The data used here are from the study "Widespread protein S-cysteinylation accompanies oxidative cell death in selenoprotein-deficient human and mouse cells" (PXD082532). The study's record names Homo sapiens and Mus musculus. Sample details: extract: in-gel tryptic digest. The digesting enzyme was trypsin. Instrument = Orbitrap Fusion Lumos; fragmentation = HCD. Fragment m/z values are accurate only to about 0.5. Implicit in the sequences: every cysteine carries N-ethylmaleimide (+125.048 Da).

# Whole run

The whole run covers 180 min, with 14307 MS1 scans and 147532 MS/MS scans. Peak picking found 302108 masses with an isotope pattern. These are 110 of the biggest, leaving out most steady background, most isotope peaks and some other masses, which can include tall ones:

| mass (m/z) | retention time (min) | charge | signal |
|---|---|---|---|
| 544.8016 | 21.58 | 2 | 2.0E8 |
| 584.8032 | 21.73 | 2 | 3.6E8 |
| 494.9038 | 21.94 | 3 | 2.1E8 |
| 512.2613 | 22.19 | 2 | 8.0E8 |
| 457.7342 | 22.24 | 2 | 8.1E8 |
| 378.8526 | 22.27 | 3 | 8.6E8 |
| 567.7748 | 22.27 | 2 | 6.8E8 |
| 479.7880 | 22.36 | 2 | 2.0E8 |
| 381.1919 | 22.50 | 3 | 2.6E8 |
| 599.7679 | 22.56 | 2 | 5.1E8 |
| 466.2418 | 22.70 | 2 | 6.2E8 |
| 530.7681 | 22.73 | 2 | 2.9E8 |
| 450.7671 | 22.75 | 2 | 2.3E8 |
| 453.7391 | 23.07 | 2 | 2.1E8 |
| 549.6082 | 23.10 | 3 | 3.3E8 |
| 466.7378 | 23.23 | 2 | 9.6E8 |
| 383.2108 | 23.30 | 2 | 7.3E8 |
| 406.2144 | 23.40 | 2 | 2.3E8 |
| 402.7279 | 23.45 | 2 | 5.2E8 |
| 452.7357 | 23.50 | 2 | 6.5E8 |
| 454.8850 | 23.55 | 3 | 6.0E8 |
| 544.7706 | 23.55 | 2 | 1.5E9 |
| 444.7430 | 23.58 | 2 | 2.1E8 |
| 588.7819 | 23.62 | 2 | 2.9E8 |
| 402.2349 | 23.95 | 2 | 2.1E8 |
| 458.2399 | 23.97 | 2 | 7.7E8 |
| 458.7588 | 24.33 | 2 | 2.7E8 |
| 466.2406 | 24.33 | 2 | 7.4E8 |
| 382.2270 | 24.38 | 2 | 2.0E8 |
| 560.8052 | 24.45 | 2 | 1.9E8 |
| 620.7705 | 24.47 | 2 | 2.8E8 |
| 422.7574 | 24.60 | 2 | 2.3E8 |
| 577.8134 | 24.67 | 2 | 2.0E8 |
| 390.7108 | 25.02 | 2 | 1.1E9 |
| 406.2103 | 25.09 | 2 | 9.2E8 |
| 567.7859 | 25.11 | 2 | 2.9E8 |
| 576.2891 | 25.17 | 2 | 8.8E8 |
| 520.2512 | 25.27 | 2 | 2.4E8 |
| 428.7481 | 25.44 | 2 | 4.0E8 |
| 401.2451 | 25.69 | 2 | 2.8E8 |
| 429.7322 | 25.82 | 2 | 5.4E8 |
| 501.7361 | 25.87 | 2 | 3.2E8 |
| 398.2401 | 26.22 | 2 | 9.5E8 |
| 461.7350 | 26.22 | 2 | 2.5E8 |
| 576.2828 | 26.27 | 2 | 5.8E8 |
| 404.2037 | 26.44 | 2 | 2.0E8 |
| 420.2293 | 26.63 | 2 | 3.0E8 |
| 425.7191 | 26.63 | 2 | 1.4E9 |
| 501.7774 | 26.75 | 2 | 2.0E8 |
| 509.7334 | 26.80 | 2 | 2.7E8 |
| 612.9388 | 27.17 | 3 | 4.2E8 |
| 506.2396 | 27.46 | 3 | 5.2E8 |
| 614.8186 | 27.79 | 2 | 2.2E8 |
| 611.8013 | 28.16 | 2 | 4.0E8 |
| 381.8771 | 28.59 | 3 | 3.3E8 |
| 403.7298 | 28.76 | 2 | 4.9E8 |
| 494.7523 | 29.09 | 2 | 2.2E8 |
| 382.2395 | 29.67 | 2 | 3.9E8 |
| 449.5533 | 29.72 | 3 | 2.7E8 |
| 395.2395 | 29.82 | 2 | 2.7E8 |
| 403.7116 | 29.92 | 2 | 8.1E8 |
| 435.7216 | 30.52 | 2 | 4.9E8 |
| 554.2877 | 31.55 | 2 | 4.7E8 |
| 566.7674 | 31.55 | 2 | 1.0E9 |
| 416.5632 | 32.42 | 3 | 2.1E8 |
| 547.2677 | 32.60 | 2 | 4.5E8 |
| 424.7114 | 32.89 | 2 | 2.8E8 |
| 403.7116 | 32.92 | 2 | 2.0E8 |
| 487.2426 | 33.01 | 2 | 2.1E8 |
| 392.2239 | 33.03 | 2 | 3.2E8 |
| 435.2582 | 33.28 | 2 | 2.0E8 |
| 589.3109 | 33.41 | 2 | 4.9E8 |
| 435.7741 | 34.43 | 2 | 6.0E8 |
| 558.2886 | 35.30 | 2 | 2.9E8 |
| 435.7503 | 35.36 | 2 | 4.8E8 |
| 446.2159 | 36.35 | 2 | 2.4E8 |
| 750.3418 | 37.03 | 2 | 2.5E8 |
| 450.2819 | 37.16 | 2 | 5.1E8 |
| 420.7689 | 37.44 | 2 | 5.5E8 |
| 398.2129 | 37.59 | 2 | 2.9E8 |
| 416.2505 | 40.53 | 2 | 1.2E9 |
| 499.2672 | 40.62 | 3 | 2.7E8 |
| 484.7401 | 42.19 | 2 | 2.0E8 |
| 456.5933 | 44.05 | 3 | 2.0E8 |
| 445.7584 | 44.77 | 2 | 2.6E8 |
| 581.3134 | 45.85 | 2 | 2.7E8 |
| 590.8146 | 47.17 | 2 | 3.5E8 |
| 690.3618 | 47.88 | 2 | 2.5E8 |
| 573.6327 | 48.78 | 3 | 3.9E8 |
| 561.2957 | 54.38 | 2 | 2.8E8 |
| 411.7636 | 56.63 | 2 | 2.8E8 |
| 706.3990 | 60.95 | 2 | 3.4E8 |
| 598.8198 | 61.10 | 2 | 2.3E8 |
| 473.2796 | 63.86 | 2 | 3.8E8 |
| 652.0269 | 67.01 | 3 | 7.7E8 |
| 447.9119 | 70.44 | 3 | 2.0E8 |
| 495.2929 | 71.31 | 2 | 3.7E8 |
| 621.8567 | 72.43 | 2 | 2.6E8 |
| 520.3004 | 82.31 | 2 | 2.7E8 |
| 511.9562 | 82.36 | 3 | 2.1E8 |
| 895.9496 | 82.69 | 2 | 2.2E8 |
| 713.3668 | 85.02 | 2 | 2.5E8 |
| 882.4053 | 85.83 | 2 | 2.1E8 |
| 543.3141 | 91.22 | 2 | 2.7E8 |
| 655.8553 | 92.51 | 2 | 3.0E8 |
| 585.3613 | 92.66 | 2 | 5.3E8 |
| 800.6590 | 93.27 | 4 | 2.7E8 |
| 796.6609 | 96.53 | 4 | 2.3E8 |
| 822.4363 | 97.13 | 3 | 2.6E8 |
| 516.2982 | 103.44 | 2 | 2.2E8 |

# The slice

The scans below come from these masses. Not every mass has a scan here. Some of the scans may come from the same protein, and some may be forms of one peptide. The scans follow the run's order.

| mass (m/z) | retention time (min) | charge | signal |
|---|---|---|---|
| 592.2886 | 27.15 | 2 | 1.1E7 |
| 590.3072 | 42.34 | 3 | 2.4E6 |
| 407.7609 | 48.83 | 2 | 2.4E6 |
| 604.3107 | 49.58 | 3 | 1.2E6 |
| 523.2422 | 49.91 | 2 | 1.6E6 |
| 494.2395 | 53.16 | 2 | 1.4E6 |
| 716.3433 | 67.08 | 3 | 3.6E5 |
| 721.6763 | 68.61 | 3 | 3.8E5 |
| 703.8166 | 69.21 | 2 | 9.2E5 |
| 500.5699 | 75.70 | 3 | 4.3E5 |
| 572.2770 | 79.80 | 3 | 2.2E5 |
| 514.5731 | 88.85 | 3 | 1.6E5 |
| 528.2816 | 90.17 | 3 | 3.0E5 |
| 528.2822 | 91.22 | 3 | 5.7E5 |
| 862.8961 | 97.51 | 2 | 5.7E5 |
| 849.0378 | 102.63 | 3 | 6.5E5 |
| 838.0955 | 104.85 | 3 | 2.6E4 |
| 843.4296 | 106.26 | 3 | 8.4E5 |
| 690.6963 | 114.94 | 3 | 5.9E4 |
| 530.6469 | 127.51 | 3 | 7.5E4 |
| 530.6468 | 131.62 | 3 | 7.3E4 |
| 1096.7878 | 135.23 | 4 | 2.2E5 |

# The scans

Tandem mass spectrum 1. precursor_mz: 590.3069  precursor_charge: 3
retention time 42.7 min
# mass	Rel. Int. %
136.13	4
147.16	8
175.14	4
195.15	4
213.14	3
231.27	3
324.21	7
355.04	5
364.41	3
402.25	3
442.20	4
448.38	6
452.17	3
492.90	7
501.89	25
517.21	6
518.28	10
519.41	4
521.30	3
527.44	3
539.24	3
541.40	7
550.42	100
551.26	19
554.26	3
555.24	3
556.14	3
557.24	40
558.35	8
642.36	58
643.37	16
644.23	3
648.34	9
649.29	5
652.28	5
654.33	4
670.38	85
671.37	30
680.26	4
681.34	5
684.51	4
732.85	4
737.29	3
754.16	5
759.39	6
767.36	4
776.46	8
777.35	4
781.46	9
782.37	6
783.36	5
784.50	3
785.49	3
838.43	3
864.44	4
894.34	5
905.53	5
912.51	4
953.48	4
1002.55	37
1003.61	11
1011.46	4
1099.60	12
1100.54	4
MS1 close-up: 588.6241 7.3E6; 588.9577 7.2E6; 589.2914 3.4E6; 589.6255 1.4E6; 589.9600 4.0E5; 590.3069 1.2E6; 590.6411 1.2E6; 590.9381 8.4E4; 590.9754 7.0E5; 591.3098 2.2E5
Assigned peaks: y10(2+) 550.42; b6 670.38; a6 642.36; b5 557.24; y9 1002.55; b6+i 671.37; y9(2+) 501.89; y10 1099.60; y9+i 1003.61; y6 648.34; b5+i 558.35; y1 147.16; y7 776.46; y7-17 759.39; y4 448.38; y8 905.53; y6+i 649.29; y10+i 1100.54; b8 864.44; y7+i 777.35; b5-18 539.24
Candidates:
* DREVGIPPEQSLETAK - very strong, 99%
From: Actin-related protein 3 (ACTR3, P61158, Homo sapiens)

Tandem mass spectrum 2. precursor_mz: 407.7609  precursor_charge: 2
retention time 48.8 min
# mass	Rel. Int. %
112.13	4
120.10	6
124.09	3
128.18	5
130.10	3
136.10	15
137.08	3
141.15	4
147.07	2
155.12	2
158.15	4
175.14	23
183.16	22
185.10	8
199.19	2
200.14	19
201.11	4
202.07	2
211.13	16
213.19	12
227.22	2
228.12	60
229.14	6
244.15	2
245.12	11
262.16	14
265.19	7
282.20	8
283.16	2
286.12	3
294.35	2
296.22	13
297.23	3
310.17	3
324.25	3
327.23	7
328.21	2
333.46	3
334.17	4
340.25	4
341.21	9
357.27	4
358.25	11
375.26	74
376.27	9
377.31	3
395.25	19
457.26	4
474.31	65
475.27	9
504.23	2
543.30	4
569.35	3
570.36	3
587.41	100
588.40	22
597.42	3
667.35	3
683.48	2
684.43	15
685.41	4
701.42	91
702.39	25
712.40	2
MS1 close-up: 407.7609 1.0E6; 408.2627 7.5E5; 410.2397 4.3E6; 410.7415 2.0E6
Assigned peaks: y5 587.41; y6 701.42; y3 375.26; y4 474.31; b2 228.12; y6+i 702.39; y1 175.14; y5+i 588.40; a2 200.14; b2-17 211.13; y6-17 684.43; y2 262.16; y2-17 245.12; y3-17 358.25; y4+i 475.27; b3 341.21; y3+i 376.27; y6-17+i 685.41; y4-17 457.26; y3-18 357.27; y1-17 158.15; y5-17 570.36; b3-17 324.25; y5-18 569.35; y2-18 244.15; y6-18 683.48
Candidates:
* INLVLSR - strong, 85%
* INIVLSR - very weak, 10%
The I/L forms fit the peaks equally well.
From: Dihydrofolate reductase (DHFR, P00374, Homo sapiens) (or a close relative)

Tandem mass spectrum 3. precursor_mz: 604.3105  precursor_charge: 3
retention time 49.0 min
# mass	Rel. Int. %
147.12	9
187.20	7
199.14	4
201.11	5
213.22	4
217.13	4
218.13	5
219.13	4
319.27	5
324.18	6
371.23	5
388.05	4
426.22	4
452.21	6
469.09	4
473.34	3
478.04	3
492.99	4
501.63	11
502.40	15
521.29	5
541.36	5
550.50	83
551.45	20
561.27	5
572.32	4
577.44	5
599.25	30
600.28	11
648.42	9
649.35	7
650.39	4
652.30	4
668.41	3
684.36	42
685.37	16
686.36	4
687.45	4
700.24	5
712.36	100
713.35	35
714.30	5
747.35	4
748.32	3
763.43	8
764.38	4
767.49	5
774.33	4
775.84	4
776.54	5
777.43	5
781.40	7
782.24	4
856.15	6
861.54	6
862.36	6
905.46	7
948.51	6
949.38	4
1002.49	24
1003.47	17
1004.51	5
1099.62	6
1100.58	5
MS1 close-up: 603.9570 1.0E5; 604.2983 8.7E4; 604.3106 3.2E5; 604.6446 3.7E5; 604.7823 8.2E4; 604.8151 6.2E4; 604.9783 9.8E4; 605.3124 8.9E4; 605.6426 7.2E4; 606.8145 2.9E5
Against scan 1, this peptide measures about 42.01 Da heavier. The peaks in common include scan 1's y1, y6, y7, y8, y9, y9(2+), y10 and y10(2+). Moved by the same mass: scan 1's b5 to 599.25, b6 to 712.36.
Assigned peaks: b6 712.36; y10(2+) 550.50; b6+i 713.35; b5 599.25; y9 1002.49; y9+i 1003.47; y9(2+) 501.63; b5+i 600.28; y6 648.42; y1 147.12; y8 905.46; y10 1099.62; y5 561.27; y2 218.13; y3 319.27; y7 776.54; y10+i 1100.58; y2-17 201.11
Candidates:
* [Acetyl]-DREVGIPPEQSLETAK - moderate, 80%
* another sequence or form - very weak, 20%
From: Actin-related protein 3 (ACTR3, P61158, Homo sapiens), if the peptide is right

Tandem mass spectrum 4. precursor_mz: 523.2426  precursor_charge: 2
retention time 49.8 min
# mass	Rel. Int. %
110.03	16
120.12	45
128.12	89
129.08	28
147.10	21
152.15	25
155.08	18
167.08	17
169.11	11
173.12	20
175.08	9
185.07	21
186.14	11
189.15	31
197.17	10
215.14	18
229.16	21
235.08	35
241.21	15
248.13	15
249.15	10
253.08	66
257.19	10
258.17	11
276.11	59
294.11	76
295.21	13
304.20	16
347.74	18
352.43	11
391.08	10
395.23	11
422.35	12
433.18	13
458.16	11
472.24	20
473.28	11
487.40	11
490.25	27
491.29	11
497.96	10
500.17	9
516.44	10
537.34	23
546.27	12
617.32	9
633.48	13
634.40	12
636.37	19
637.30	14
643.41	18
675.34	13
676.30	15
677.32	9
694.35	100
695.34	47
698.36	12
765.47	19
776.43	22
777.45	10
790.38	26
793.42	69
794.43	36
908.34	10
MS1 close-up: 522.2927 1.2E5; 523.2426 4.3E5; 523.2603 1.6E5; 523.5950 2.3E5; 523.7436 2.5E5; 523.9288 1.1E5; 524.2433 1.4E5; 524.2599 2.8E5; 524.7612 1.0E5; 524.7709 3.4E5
Assigned peaks: b6 694.35; b2 294.11; b7 793.42; y2 253.08; b2-18 276.11; b6+i 695.34; immonium F 120.12; b7+i 794.43; y2-18 235.08; b4 490.25; a1 152.15; b7-17 776.43; b4-18 472.24; immonium H 110.03; b6-18 676.30; b4+i 491.29; b7-17+i 777.45; b3 391.08
Candidates:
* [Acetyl]-HNPVFGVM[Oxidation]S - weak, 50%
* another sequence or form - weak, 50%
From: Actin-related protein 3 (ACTR3, P61158, Homo sapiens) (or a close relative), if the peptide is right

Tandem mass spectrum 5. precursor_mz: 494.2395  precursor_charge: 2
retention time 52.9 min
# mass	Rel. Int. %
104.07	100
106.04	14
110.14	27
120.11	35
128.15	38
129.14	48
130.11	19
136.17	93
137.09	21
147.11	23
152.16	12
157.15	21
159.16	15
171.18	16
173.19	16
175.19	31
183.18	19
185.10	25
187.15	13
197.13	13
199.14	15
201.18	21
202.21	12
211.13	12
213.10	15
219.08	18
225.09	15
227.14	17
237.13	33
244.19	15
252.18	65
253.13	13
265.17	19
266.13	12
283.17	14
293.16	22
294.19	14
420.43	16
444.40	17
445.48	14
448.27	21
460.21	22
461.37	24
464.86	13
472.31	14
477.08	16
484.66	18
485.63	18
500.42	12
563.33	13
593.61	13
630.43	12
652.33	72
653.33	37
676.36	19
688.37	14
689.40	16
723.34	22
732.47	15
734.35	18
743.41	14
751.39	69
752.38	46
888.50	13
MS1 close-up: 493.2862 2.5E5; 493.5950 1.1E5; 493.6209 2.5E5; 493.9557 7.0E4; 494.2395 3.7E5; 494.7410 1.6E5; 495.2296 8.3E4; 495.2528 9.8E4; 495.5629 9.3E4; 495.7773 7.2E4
Assigned peaks: immonium M 104.07; b6 652.33; b7 751.39; b2 252.18; b6+i 653.33; immonium F 120.11; y2 237.13; b4 448.27; y2-18 219.08; b7-17 734.35; y1 106.04
Candidates:
* HNPVFGVMS - strong, 95%
From: Actin-related protein 3 (ACTR3, P61158, Homo sapiens) (or a close relative)

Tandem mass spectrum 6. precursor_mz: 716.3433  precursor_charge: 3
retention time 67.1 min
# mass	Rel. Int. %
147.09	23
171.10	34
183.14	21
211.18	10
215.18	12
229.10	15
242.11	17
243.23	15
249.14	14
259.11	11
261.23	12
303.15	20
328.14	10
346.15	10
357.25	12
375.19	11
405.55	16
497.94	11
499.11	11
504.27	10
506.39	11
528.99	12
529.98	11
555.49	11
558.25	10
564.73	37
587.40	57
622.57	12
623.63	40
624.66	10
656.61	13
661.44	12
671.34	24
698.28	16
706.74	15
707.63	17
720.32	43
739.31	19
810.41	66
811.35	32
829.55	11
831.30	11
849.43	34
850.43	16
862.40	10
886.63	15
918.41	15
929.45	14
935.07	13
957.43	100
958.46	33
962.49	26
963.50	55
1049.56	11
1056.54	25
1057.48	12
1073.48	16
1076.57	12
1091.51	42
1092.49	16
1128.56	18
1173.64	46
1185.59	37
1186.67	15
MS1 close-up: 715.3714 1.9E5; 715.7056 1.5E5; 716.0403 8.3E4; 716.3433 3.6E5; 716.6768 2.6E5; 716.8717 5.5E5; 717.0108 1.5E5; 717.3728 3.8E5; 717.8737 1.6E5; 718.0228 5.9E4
Assigned peaks: b9 957.43; b8 810.41; y6 720.32; y9 1091.51; b11 1185.59; y7 849.43; b9+i 958.46; b8+i 811.35; y8 962.49; b10 1056.54; y1 147.09; b7 739.31; y9-18 1073.48; y9+i 1092.49; y7+i 850.43; b11+i 1186.67; b10(2+) 528.99; y3-18 357.25; b10+i 1057.48; y3 375.19; y4 504.27
Candidates:
* [Delta:H(2)C(2)]-EGRPSGEAFVELESEEEVK - weak, 45%
* another sequence or form - weak, 55%
From: Heterogeneous nuclear ribonucleoprotein H2 (HNRNPH2, P55795, Homo sapiens), if the peptide is right

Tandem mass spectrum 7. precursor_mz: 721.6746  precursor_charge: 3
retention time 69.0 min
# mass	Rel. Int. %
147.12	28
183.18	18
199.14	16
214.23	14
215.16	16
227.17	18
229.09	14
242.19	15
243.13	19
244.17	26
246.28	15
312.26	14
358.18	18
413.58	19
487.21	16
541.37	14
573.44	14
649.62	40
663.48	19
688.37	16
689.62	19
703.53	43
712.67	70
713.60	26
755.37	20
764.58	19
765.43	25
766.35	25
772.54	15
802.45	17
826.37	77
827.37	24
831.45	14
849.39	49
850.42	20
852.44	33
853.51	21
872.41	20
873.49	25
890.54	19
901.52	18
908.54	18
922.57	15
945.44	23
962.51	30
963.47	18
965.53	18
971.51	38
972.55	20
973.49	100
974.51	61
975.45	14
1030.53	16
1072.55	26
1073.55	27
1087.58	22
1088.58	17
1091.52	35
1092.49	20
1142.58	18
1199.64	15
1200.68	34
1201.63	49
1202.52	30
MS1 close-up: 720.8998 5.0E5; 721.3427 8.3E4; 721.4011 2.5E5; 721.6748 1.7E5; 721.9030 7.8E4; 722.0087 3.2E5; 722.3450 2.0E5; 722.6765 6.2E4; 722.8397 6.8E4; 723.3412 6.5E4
Assigned peaks: b9 973.49; b8 826.37; b9+i 974.51; y7 849.39; b11 1201.63; y9 1091.52; y8 962.51; b11+i 1202.52; y1 147.12; y9-18 1073.55; b10 1072.55; b14(2+) 766.35; b8+i 827.37; y7+i 850.42; b7 755.37; y9+i 1092.49; y8+i 963.47; y3-17 358.18; b9(2+) or y4-17 487.21; y2 246.28; b2 229.09
Candidates:
* [Acetyl]-EGRPSGEAFVELESEEEVK - moderate, 70%
* another sequence or form - very weak, 30%
From: Heterogeneous nuclear ribonucleoprotein H2 (HNRNPH2, P55795, Homo sapiens), if the peptide is right

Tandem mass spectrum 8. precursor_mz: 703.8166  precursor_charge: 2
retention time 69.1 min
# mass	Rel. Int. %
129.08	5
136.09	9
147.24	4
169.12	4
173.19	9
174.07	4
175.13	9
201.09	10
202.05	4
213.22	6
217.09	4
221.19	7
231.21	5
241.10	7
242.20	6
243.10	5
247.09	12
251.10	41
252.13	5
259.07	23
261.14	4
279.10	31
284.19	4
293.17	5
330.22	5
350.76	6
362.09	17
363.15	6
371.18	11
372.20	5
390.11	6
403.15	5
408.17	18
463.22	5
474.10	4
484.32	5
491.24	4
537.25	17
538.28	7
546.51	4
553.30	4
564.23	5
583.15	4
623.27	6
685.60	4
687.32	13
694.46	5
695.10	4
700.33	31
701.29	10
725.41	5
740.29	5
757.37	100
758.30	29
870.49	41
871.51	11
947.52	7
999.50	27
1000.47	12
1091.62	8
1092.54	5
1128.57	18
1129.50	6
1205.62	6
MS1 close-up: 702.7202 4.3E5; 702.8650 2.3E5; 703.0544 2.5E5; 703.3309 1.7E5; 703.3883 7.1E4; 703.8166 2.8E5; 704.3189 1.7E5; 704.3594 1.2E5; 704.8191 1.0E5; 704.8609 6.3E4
Assigned peaks: y6 757.37; y7 870.49; a2 251.10; b2 279.10; y5 700.33; y6+i 758.30; y8 999.50; b3 408.17; y9 1128.57; b4 537.25; y8+i 1000.47; y7+i 871.51; y5+i 701.29; y1 175.13; immonium Y 136.09; b4+i 538.28; y9+i 1129.50; b3-18 390.11; y5(2+) 350.76; y2 403.15; y6-17 740.29; b2-18 261.14
Candidates:
* DYEEIGPSICR - very strong, 99%
From: Actin-related protein 3 (ACTR3, P61158, Homo sapiens)

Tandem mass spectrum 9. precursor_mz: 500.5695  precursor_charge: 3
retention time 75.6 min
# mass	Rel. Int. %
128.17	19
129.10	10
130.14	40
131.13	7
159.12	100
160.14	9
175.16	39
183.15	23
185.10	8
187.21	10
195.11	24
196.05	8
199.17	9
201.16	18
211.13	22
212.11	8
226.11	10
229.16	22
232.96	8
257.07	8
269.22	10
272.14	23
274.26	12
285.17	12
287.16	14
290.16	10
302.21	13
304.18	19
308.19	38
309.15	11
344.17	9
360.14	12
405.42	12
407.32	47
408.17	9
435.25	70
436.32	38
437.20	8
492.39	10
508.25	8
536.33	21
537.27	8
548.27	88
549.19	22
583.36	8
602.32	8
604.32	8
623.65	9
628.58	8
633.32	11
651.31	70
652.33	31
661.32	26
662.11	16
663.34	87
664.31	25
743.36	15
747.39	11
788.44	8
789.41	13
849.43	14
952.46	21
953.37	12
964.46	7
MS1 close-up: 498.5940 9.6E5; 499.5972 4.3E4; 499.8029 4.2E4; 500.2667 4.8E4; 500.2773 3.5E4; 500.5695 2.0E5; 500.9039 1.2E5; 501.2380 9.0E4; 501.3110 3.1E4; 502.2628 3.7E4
Assigned peaks: immonium W 159.12; y4 548.27; y5 663.34; y3 435.25; b6 651.31; b4 407.32; y1 175.16; b3 308.19; b6+i 652.33; y5+i 664.31; b2 195.11; y4+i 549.19; b8 952.46; b5 536.33; y2 304.18; y2-17 287.16; y6 849.43; b8+i 953.37; b6-18 633.32; b3-18 290.16; b4+i 408.17; b5+i 537.27; y7 964.46
Candidates:
* HGIVEDWDLMER - very strong, 99%
From: Actin-related protein 3 (ACTR3, P61158, Homo sapiens) (or a close relative)

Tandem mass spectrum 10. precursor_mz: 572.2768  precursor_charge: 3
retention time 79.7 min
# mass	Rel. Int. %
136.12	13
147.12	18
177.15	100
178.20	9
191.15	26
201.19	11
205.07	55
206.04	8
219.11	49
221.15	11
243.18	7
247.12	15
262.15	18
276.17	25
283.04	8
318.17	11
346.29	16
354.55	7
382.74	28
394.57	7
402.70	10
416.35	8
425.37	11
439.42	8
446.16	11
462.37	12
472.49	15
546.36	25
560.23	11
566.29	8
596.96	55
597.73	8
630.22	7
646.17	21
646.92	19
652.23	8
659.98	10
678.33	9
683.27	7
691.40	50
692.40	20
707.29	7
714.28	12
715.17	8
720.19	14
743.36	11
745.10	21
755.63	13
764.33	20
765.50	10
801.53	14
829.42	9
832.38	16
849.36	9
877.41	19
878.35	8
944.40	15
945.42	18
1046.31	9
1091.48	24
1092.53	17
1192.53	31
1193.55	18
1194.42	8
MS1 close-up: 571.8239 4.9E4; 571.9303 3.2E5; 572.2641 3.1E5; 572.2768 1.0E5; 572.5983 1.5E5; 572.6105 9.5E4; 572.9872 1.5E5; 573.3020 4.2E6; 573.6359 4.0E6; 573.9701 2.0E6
Assigned peaks: y3(2+) 205.07; b10(2+) 596.96; y6 691.40; b10 1192.53; b6(2+) 382.74; b6 764.33; y6+i 692.40; b7 877.41; y1 147.12; y4(2+) 262.15; b10+i 1193.55; y6(2+) 346.29; immonium Y 136.12; a1 201.19; b4 560.23; b6+i 765.50; b7(2+) 439.42; precursor-18(3+) 566.29; b7+i 878.35; b5 707.29
Candidates:
* CHGHFGLFPANYVK - very strong, 99%
From: Hematopoietic lineage cell-specific protein (HCLS1, P14317, Homo sapiens)

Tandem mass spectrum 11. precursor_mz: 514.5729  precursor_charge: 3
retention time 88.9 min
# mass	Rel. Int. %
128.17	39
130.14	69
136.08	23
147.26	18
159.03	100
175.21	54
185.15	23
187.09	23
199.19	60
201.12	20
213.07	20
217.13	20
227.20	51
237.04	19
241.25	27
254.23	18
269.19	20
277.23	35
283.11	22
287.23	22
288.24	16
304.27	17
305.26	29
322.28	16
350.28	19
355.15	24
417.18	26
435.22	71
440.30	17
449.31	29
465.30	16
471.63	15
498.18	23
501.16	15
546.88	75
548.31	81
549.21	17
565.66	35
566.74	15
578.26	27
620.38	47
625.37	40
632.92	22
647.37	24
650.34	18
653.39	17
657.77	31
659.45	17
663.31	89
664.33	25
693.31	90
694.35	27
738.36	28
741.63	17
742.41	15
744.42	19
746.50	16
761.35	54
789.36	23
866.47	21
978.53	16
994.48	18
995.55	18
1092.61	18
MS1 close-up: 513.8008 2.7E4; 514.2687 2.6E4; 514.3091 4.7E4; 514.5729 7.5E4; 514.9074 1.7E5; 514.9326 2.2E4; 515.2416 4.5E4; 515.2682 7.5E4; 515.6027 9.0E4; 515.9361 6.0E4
Against scan 9, the neutral mass is about 42.01 Da heavier. The peaks in common include that scan's y1, y2, y3, y4 and y5. Moved by the same mass: that scan's b2 to 237.04, b3 to 350.28, b4 to 449.31, b5 to 578.26, b6 to 693.31.
Assigned peaks: immonium W 159.03; b6 693.31; y5 663.31; y4 548.31; y3 435.22; y1 175.21; b4 449.31; b6+i 694.35; b5 578.26; y3-18 417.18; y5+i 664.33; b8(2+) 498.18; b3 350.28; b2 237.04; b8 994.48; y10(2+) 653.39; y2 304.27; y4+i 549.21; b7(2+) 440.30; a3 322.28
Candidates:
* [Acetyl]-HGIVEDWDLMER - moderate, 75%
* another sequence or form - very weak, 25%
From: Actin-related protein 3 (ACTR3, P61158, Homo sapiens) (or a close relative), if the peptide is right

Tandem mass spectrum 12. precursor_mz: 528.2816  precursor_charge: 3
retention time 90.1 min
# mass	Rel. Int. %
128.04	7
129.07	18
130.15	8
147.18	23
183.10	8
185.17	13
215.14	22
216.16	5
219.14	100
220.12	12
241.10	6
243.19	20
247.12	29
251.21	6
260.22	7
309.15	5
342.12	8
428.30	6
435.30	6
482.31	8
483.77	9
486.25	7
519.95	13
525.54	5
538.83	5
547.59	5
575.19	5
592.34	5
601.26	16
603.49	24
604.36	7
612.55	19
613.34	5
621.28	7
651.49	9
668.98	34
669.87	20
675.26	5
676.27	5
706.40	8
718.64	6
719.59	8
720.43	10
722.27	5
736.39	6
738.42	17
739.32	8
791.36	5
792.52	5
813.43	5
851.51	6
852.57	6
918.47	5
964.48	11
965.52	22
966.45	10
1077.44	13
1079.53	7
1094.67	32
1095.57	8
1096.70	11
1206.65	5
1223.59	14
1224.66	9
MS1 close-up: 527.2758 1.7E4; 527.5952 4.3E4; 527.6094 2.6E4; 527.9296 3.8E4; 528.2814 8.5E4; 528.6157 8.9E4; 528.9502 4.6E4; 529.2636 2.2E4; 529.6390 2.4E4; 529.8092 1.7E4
Assigned peaks: a2 219.14; y10(2+) 668.98; y8 1094.67; b2 247.12; y9-18(2+) 603.49; y1 147.18; y7 965.52; y2-17 243.19; y9(2+) 612.55; y1-18 129.07; y5 738.42; y4 601.26; y9 1223.59; b8-18 964.48; y7+i 966.45; y5-18 720.43; y9+i 1224.66; b3-18 342.12; y5+i 739.32; y8+i 1095.57; y2 260.22; y6 851.51; y8-18(2+) 538.83
Candidates:
* FVIEENLHCIIK - very strong, 99%
From: Nuclear cap-binding protein subunit 1 (NCBP1, Q09161, Homo sapiens)

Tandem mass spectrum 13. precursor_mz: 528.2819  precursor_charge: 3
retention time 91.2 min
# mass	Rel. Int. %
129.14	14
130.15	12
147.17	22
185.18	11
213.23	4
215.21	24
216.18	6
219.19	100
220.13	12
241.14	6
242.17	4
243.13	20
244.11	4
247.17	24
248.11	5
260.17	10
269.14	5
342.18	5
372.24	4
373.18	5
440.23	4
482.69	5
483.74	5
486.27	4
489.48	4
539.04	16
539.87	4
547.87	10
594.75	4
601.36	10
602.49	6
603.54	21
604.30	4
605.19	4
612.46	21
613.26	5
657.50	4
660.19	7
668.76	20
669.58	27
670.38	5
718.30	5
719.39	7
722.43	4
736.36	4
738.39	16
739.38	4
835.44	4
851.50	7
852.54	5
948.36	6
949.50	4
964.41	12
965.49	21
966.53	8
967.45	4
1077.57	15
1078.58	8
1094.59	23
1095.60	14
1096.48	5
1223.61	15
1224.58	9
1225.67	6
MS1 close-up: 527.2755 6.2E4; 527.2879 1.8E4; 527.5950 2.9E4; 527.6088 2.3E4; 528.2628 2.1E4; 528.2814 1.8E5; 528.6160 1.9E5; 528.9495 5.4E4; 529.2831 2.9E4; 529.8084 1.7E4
Same precursor as scan 12. Recurring here: that scan's y4, y5, y6, y7, y8, y9, y9(2+) and y10(2+).
Assigned peaks: a2 219.19; b2 247.17; y8 1094.59; y1 147.17; y9-18(2+) 603.54; y7 965.49; y9(2+) 612.46; y2-17 243.13; y10(2+) 668.76; y5 738.39; y8-18(2+) 539.04; y9 1223.61; y8-17 1077.57; y8+i 1095.60; y1-18 129.14; b8-18 964.41; y2 260.17; y8(2+) 547.87; y4 601.36; y9+i 1224.58; y8-17+i 1078.58; y7+i 966.53; y6 851.50; b3-18 342.18; y3 373.18; y11(2+) 718.30; y5+i 739.38
Candidates:
* FVIEENLHCIIK - very strong, 99%
From: Nuclear cap-binding protein subunit 1 (NCBP1, Q09161, Homo sapiens)

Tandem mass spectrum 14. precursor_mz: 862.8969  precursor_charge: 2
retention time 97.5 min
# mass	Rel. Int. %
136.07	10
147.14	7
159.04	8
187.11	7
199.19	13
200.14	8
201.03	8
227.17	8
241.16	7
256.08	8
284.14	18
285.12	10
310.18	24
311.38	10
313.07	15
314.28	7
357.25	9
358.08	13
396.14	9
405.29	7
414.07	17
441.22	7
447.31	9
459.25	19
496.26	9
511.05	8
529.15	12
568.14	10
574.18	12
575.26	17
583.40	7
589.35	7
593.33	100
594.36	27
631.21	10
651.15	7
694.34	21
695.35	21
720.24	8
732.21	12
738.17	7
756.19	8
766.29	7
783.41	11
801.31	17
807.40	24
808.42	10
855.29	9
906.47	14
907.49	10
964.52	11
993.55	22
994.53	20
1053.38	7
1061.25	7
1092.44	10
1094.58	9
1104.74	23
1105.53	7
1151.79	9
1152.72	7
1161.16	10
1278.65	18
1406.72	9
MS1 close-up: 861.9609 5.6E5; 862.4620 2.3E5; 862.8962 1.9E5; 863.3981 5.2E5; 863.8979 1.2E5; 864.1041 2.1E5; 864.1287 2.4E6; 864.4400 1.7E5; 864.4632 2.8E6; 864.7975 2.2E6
Assigned peaks: y4 593.33; y4+i 594.36; y2 310.18; y6 807.40; y8 993.55; y5 694.34; b3 459.25; y4-18 575.26; b7-18 801.31; y7 906.47; b2 358.08; b4 574.18; b6 732.21; y6+i 808.42; b5 631.21; immonium Y 136.07; y3 496.26; y9 1094.58; immonium W 159.04; b3-18 441.22; y1 147.14
Candidates:
* CETDGTSVLTPWYK - very strong, 99%
From: Nuclear cap-binding protein subunit 1 (NCBP1, Q09161, Homo sapiens)

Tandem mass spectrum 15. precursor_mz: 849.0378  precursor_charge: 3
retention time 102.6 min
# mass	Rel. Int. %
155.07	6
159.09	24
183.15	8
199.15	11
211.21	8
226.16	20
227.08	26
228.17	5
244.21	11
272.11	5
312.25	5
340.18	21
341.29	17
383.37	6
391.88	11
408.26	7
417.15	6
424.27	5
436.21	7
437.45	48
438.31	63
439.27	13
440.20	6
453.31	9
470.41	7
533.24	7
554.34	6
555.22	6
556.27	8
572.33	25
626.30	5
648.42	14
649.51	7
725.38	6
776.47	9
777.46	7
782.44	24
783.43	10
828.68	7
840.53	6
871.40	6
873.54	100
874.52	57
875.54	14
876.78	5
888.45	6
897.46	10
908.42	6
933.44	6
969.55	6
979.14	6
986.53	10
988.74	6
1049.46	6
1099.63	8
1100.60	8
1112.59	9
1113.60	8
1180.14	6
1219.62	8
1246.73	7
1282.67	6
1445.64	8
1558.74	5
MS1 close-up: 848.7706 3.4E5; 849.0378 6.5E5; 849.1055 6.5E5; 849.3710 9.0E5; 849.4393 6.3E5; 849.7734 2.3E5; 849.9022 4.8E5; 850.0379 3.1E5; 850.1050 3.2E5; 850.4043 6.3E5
Assigned peaks: b13-18(2+) 873.54; y2-17 227.08; immonium W 159.09; y7 782.44; y2-18 226.16; y2 244.21; y7(2+) 391.88; y7+i 783.43; y8 897.46; b15-18(2+) 986.53; y10 1112.59; y5 556.27; y10+i 1113.60; y19(2+) 1180.14; y16(2+) 979.14
Candidates:
* WSWEDWSDCLSQDPESPKPK - strong, 90%
From: Nuclear cap-binding protein subunit 1 (NCBP1, Q09161, Homo sapiens)

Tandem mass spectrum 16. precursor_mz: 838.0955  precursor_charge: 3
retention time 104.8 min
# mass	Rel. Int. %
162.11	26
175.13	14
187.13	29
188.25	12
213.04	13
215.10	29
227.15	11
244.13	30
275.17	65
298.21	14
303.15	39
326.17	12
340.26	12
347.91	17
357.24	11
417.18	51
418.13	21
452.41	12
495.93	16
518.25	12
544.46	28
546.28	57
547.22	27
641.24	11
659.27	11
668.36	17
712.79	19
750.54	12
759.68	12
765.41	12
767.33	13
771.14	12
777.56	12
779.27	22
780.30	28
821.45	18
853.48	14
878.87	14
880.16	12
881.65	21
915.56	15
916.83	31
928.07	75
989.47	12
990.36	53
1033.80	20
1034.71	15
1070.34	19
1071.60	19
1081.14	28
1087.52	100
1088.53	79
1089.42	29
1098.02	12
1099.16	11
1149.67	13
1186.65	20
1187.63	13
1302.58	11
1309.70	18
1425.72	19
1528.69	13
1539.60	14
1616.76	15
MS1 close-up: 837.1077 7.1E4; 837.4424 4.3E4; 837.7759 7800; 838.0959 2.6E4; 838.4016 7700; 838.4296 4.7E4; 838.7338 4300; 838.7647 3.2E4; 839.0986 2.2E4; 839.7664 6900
Assigned peaks: y9 1087.52; y9+i 1088.53; a2 275.17; b4 546.28; y8 990.36; y3 or b3 417.18; b2 303.15; y9(2+) 544.46; b4+i 547.22; y10 1186.65; b12 1425.72; y14(2+) or b14-18(2+) 821.45; y8(2+) 495.93; y15(2+) 878.87; y1 175.13; y7 853.48; y10+i 1187.63; y13 1528.69; a4 518.25; b5-18 641.24; b5 659.27
Candidates:
* [Delta:H(2)C(2)]-IYNEIPDINLDVPHSYSVLER - strong, 85%
* another sequence or form - very weak, 15%
From: Programmed cell death protein 4 (PDCD4, Q53EL6, Homo sapiens)

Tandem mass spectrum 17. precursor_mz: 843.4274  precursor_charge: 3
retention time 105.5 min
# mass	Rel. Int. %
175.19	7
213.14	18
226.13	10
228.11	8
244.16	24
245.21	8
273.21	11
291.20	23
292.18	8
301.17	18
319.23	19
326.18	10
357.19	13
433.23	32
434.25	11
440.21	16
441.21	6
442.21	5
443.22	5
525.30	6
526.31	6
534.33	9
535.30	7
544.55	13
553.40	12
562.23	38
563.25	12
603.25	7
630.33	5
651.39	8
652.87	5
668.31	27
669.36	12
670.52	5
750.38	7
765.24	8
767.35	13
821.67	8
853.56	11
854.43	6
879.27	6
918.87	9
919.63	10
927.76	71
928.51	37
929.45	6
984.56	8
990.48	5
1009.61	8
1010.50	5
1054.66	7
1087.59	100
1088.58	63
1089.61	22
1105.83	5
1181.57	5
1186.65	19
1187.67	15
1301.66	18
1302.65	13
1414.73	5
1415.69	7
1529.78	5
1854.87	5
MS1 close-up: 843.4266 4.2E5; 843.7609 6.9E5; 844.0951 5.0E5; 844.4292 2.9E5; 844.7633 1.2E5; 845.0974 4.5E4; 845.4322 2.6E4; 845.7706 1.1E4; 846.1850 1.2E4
Compared with scan 16, the neutral mass is about 16.00 Da heavier. Shared peaks include scan 16's y1, y7, y8, y9, y9(2+), y10 and y15(2+). Shifted by that mass: scan 16's b2 to 319.23, b4 to 562.23.
Assigned peaks: y9 1087.59; y16(2+) 927.76; y9+i 1088.58; b4 562.23; b3 433.23; a2 291.20; y10 1186.65; b2 319.23; y11 1301.66; b2-18 301.17; y10+i 1187.67; y9(2+) 544.55; y11+i 1302.65; b4+i 563.25; y7 853.56; b3+i 434.25; a4 534.33; y13(2+) 765.24; y14(2+) 821.67; y11(2+) 651.39; y5 603.25; y1 175.19; y7+i 854.43; y15(2+) 879.27; y12 1414.73; y8 990.48; y19(2+) 1105.83
Candidates:
* [Acetyl]-IYNEIPDINLDVPHSYSVLER - strong, 85%
* another sequence or form - very weak, 15%
From: Programmed cell death protein 4 (PDCD4, Q53EL6, Homo sapiens)

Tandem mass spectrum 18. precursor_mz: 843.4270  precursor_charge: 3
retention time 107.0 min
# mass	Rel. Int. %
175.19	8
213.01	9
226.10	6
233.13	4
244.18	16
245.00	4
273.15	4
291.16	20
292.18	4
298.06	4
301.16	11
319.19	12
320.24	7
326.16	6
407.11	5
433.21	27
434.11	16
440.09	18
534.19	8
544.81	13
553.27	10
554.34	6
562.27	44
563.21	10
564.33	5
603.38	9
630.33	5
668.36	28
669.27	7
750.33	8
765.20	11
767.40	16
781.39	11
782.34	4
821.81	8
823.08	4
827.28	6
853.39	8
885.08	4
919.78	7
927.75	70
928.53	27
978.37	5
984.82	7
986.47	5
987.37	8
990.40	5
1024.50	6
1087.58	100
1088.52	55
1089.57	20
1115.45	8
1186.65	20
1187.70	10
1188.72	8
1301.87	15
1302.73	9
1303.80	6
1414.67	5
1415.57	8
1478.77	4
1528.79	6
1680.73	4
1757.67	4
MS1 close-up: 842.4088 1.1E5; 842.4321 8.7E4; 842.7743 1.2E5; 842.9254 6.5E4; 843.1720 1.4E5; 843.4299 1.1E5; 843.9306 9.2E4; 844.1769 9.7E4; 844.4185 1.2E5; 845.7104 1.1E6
The same precursor as scan 17. Recurring here: that scan's y7, y8, y9, y10, y11, y12, y13(2+) and y16(2+).
Assigned peaks: y9 1087.58; y16(2+) 927.75; y9+i 1088.52; b4 562.27; b3 433.21; a2 291.16; y10 1186.65; y11 1301.87; b2 319.19; b2-18 301.16; y13(2+) 765.20; b4+i 563.21; y10+i 1187.70; y5 603.38; y11+i 1302.73; a4 534.19; y7 853.39; y1 175.19; y13 1528.79; y8 990.40; y12 1414.67
Candidates:
* [Acetyl]-IYNEIPDINLDVPHSYSVLER - strong, 85%
* another sequence or form - very weak, 15%
From: Programmed cell death protein 4 (PDCD4, Q53EL6, Homo sapiens)

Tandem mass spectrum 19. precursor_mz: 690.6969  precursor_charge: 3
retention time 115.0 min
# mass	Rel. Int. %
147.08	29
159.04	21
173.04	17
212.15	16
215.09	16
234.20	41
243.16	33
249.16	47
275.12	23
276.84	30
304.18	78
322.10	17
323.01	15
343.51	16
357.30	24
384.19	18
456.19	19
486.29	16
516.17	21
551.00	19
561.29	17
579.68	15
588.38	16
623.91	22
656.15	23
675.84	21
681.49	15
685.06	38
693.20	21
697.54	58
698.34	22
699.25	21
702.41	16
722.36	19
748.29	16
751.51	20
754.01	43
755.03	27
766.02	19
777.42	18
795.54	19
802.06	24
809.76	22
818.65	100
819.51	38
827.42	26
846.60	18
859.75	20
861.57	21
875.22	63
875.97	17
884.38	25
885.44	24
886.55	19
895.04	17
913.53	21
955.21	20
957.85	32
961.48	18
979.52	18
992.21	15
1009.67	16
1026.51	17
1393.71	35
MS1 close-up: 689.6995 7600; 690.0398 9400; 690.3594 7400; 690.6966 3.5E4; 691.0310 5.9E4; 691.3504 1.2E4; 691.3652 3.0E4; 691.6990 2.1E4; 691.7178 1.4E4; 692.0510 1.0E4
Assigned peaks: b13(2+) 697.54; b2 249.16; b13 1393.71; y1 147.08; y2 275.12; y15(2+) 809.76; y9(2+) 516.17; y14(2+) 766.02; y13(2+) 722.36; b9(2+) 456.19; b18(2+) or y18(2+) 961.48; a3 322.10
Candidates:
* M[Oxidation]TTTSSVEGKQNLVIMGKK at M+2 - strong, 95%
From: Dihydrofolate reductase (DHFR, P00374, Homo sapiens)

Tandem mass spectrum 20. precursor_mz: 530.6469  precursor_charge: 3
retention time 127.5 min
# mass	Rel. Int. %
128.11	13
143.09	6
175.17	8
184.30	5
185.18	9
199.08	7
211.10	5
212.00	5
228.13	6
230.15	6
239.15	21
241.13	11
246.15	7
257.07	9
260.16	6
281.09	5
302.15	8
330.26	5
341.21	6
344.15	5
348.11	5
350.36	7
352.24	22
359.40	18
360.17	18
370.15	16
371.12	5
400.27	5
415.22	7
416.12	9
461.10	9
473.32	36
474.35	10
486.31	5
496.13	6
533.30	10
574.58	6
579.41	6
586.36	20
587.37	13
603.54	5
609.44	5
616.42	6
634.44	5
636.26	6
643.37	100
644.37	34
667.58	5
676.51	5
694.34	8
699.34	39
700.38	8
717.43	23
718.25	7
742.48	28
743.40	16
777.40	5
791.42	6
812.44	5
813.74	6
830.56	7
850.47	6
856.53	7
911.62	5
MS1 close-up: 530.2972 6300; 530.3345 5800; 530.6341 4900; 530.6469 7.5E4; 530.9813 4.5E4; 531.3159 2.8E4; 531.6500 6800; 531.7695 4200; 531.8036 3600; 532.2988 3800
Assigned peaks: y6 643.37; b13-18(2+) 699.34; y4 473.32; y6+i 644.37; y7 742.48; b6-18 717.43; b3-18 352.24; b2-18 239.15; y5 586.36; y3 360.17; y7+i 743.40; b3 370.15; a1 128.11; b4 533.30; b2 257.07; y1 175.17; y2 246.15; b6-18+i 718.25; b3+i 371.12; b5 634.44; y12(2+) 667.58
Candidates:
* [Acetyl]-LTIYTTLVGLLNAR - strong, 85%
* another sequence or form - very weak, 15%
From: Nuclear cap-binding protein subunit 1 (NCBP1, Q09161, Homo sapiens)

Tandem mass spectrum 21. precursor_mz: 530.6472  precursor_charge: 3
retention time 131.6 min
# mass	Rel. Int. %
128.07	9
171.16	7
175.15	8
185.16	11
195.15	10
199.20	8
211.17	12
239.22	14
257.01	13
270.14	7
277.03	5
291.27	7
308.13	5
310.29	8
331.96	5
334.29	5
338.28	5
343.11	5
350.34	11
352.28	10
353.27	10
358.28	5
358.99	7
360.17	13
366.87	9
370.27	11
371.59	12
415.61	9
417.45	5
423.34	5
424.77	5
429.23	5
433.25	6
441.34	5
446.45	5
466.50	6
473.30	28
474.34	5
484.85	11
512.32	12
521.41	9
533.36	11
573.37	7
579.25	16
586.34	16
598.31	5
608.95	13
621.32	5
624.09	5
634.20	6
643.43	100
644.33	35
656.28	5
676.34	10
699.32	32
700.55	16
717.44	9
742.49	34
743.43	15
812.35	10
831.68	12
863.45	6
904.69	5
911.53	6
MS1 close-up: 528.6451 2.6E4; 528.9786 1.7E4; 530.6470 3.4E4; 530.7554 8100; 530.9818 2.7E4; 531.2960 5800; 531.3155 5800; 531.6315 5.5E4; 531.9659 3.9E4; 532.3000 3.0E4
Same precursor as scan 20, but 4 min later. Shared peaks include scan 20's b3, b4, y1, y3, y4, y5, y6 and y7.
Assigned peaks: y6 643.43; y6+i 644.33; y7 742.49; b13-18(2+) 699.32; y4 473.30; y5 586.34; y7+i 743.43; b2-18 239.22; y3 360.17; b4 533.36; b3 370.27; b3-18 352.28; b6-18 717.44; a1 128.07; y1 175.15; b7(2+) 424.77
Candidates:
* [Acetyl]-LTIYTTLVGLLNAR - moderate, 75%
* another sequence or form - very weak, 25%
From: Nuclear cap-binding protein subunit 1 (NCBP1, Q09161, Homo sapiens), if the peptide is right

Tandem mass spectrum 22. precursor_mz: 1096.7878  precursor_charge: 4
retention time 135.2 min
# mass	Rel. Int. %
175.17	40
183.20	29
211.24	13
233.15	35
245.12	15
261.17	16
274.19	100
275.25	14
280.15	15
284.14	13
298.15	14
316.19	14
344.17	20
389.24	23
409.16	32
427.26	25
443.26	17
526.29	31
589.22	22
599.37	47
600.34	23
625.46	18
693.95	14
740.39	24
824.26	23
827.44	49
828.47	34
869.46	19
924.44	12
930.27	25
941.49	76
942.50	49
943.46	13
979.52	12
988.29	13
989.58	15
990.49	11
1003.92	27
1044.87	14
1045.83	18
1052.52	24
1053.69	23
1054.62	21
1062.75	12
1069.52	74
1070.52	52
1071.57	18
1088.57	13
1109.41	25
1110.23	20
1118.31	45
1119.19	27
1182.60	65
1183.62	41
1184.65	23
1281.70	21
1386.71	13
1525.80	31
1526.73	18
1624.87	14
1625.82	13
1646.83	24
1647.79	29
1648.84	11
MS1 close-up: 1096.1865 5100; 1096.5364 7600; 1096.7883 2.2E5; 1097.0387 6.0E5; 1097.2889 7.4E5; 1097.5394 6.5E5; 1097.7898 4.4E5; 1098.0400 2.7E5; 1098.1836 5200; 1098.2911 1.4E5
Assigned peaks: y2 274.19; y7 941.49; y8 1069.52; y9 1182.60; y8+i 1070.52; y7+i 942.50; y6 827.44; y5 599.37; b19(2+) 1118.31; y9+i 1183.62; y1 175.17; a2 233.15; b5-18 526.29; y12 1525.80; b14+i 1647.79; b16(2+) 930.27; b14 1646.83; y8-17 1052.52; y5+i 600.34; b14(2+) 824.26; y3 389.24; y10 1281.70; y12+i 1526.73; b2 261.17; y13 1624.87; b9 1088.57; y13+i 1625.82; y7-17 924.44
Candidates:
* FLGPEIFFHPEFANPDFTQPISEVVDEVIQNCPIDVR - very strong, 99%
From: Actin-related protein 3 (ACTR3, P61158, Homo sapiens)

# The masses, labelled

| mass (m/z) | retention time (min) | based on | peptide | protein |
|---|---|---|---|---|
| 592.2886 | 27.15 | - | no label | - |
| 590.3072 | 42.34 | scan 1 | DREVGIPPEQSLETAK | ACTR3 |
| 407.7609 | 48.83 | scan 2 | INLVLSR | DHFR (or a close relative) |
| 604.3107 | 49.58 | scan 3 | [Acetyl]-DREVGIPPEQSLETAK (uncertain) | ACTR3, if the peptide is right |
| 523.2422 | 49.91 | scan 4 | [Acetyl]-HNPVFGVM[Oxidation]S (only a guess) | ACTR3 (or a close relative), if the peptide is right |
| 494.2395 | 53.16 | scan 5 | HNPVFGVMS | ACTR3 (or a close relative) |
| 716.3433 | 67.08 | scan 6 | [Delta:H(2)C(2)]-EGRPSGEAFVELESEEEVK (only a guess) | HNRNPH2, if the peptide is right |
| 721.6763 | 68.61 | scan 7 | [Acetyl]-EGRPSGEAFVELESEEEVK (uncertain) | HNRNPH2, if the peptide is right |
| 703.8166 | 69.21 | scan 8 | DYEEIGPSICR | ACTR3 |
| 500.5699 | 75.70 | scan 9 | HGIVEDWDLMER | ACTR3 (or a close relative) |
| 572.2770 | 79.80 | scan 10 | CHGHFGLFPANYVK | HCLS1 |
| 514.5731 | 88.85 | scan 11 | [Acetyl]-HGIVEDWDLMER (uncertain) | ACTR3 (or a close relative), if the peptide is right |
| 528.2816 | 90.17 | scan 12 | FVIEENLHCIIK | NCBP1 |
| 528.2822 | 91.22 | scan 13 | FVIEENLHCIIK | NCBP1 |
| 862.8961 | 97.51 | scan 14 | CETDGTSVLTPWYK | NCBP1 |
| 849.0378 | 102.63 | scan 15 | WSWEDWSDCLSQDPESPKPK | NCBP1 |
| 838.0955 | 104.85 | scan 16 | [Delta:H(2)C(2)]-IYNEIPDINLDVPHSYSVLER | PDCD4 |
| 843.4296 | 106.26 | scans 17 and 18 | [Acetyl]-IYNEIPDINLDVPHSYSVLER | PDCD4 |
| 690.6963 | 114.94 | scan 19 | M[Oxidation]TTTSSVEGKQNLVIMGKK at M+2 | DHFR |
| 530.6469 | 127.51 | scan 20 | [Acetyl]-LTIYTTLVGLLNAR | NCBP1 |
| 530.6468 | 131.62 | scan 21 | [Acetyl]-LTIYTTLVGLLNAR (uncertain) | NCBP1, if the peptide is right |
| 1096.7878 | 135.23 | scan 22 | FLGPEIFFHPEFANPDFTQPISEVVDEVIQNCPIDVR | ACTR3 |

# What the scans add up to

- Scans 1, 5, 8, 9 and 22: 5 peptides of Actin-related protein 3 (ACTR3, P61158, Homo sapiens). These scans cover residues 80-91, 210-225, 276-312 and 399-418 of its 418 residues. 2 of the peptides could also come from a close relative. Scans 3, 4 and 11 may belong here too.
- Scans 2 and 19: 2 peptides of Dihydrofolate reductase (DHFR, P00374, Homo sapiens). These scans cover residues 38-56 and 72-78 of its 187 residues. 1 of the peptides could also come from a close relative.
- Scans 12, 13, 14, 15 and 20: 4 peptides of Nuclear cap-binding protein subunit 1 (NCBP1, Q09161, Homo sapiens). These scans cover residues 83-96, 312-323, 428-447 and 728-741 of its 790 residues. Scan 21 may belong here too.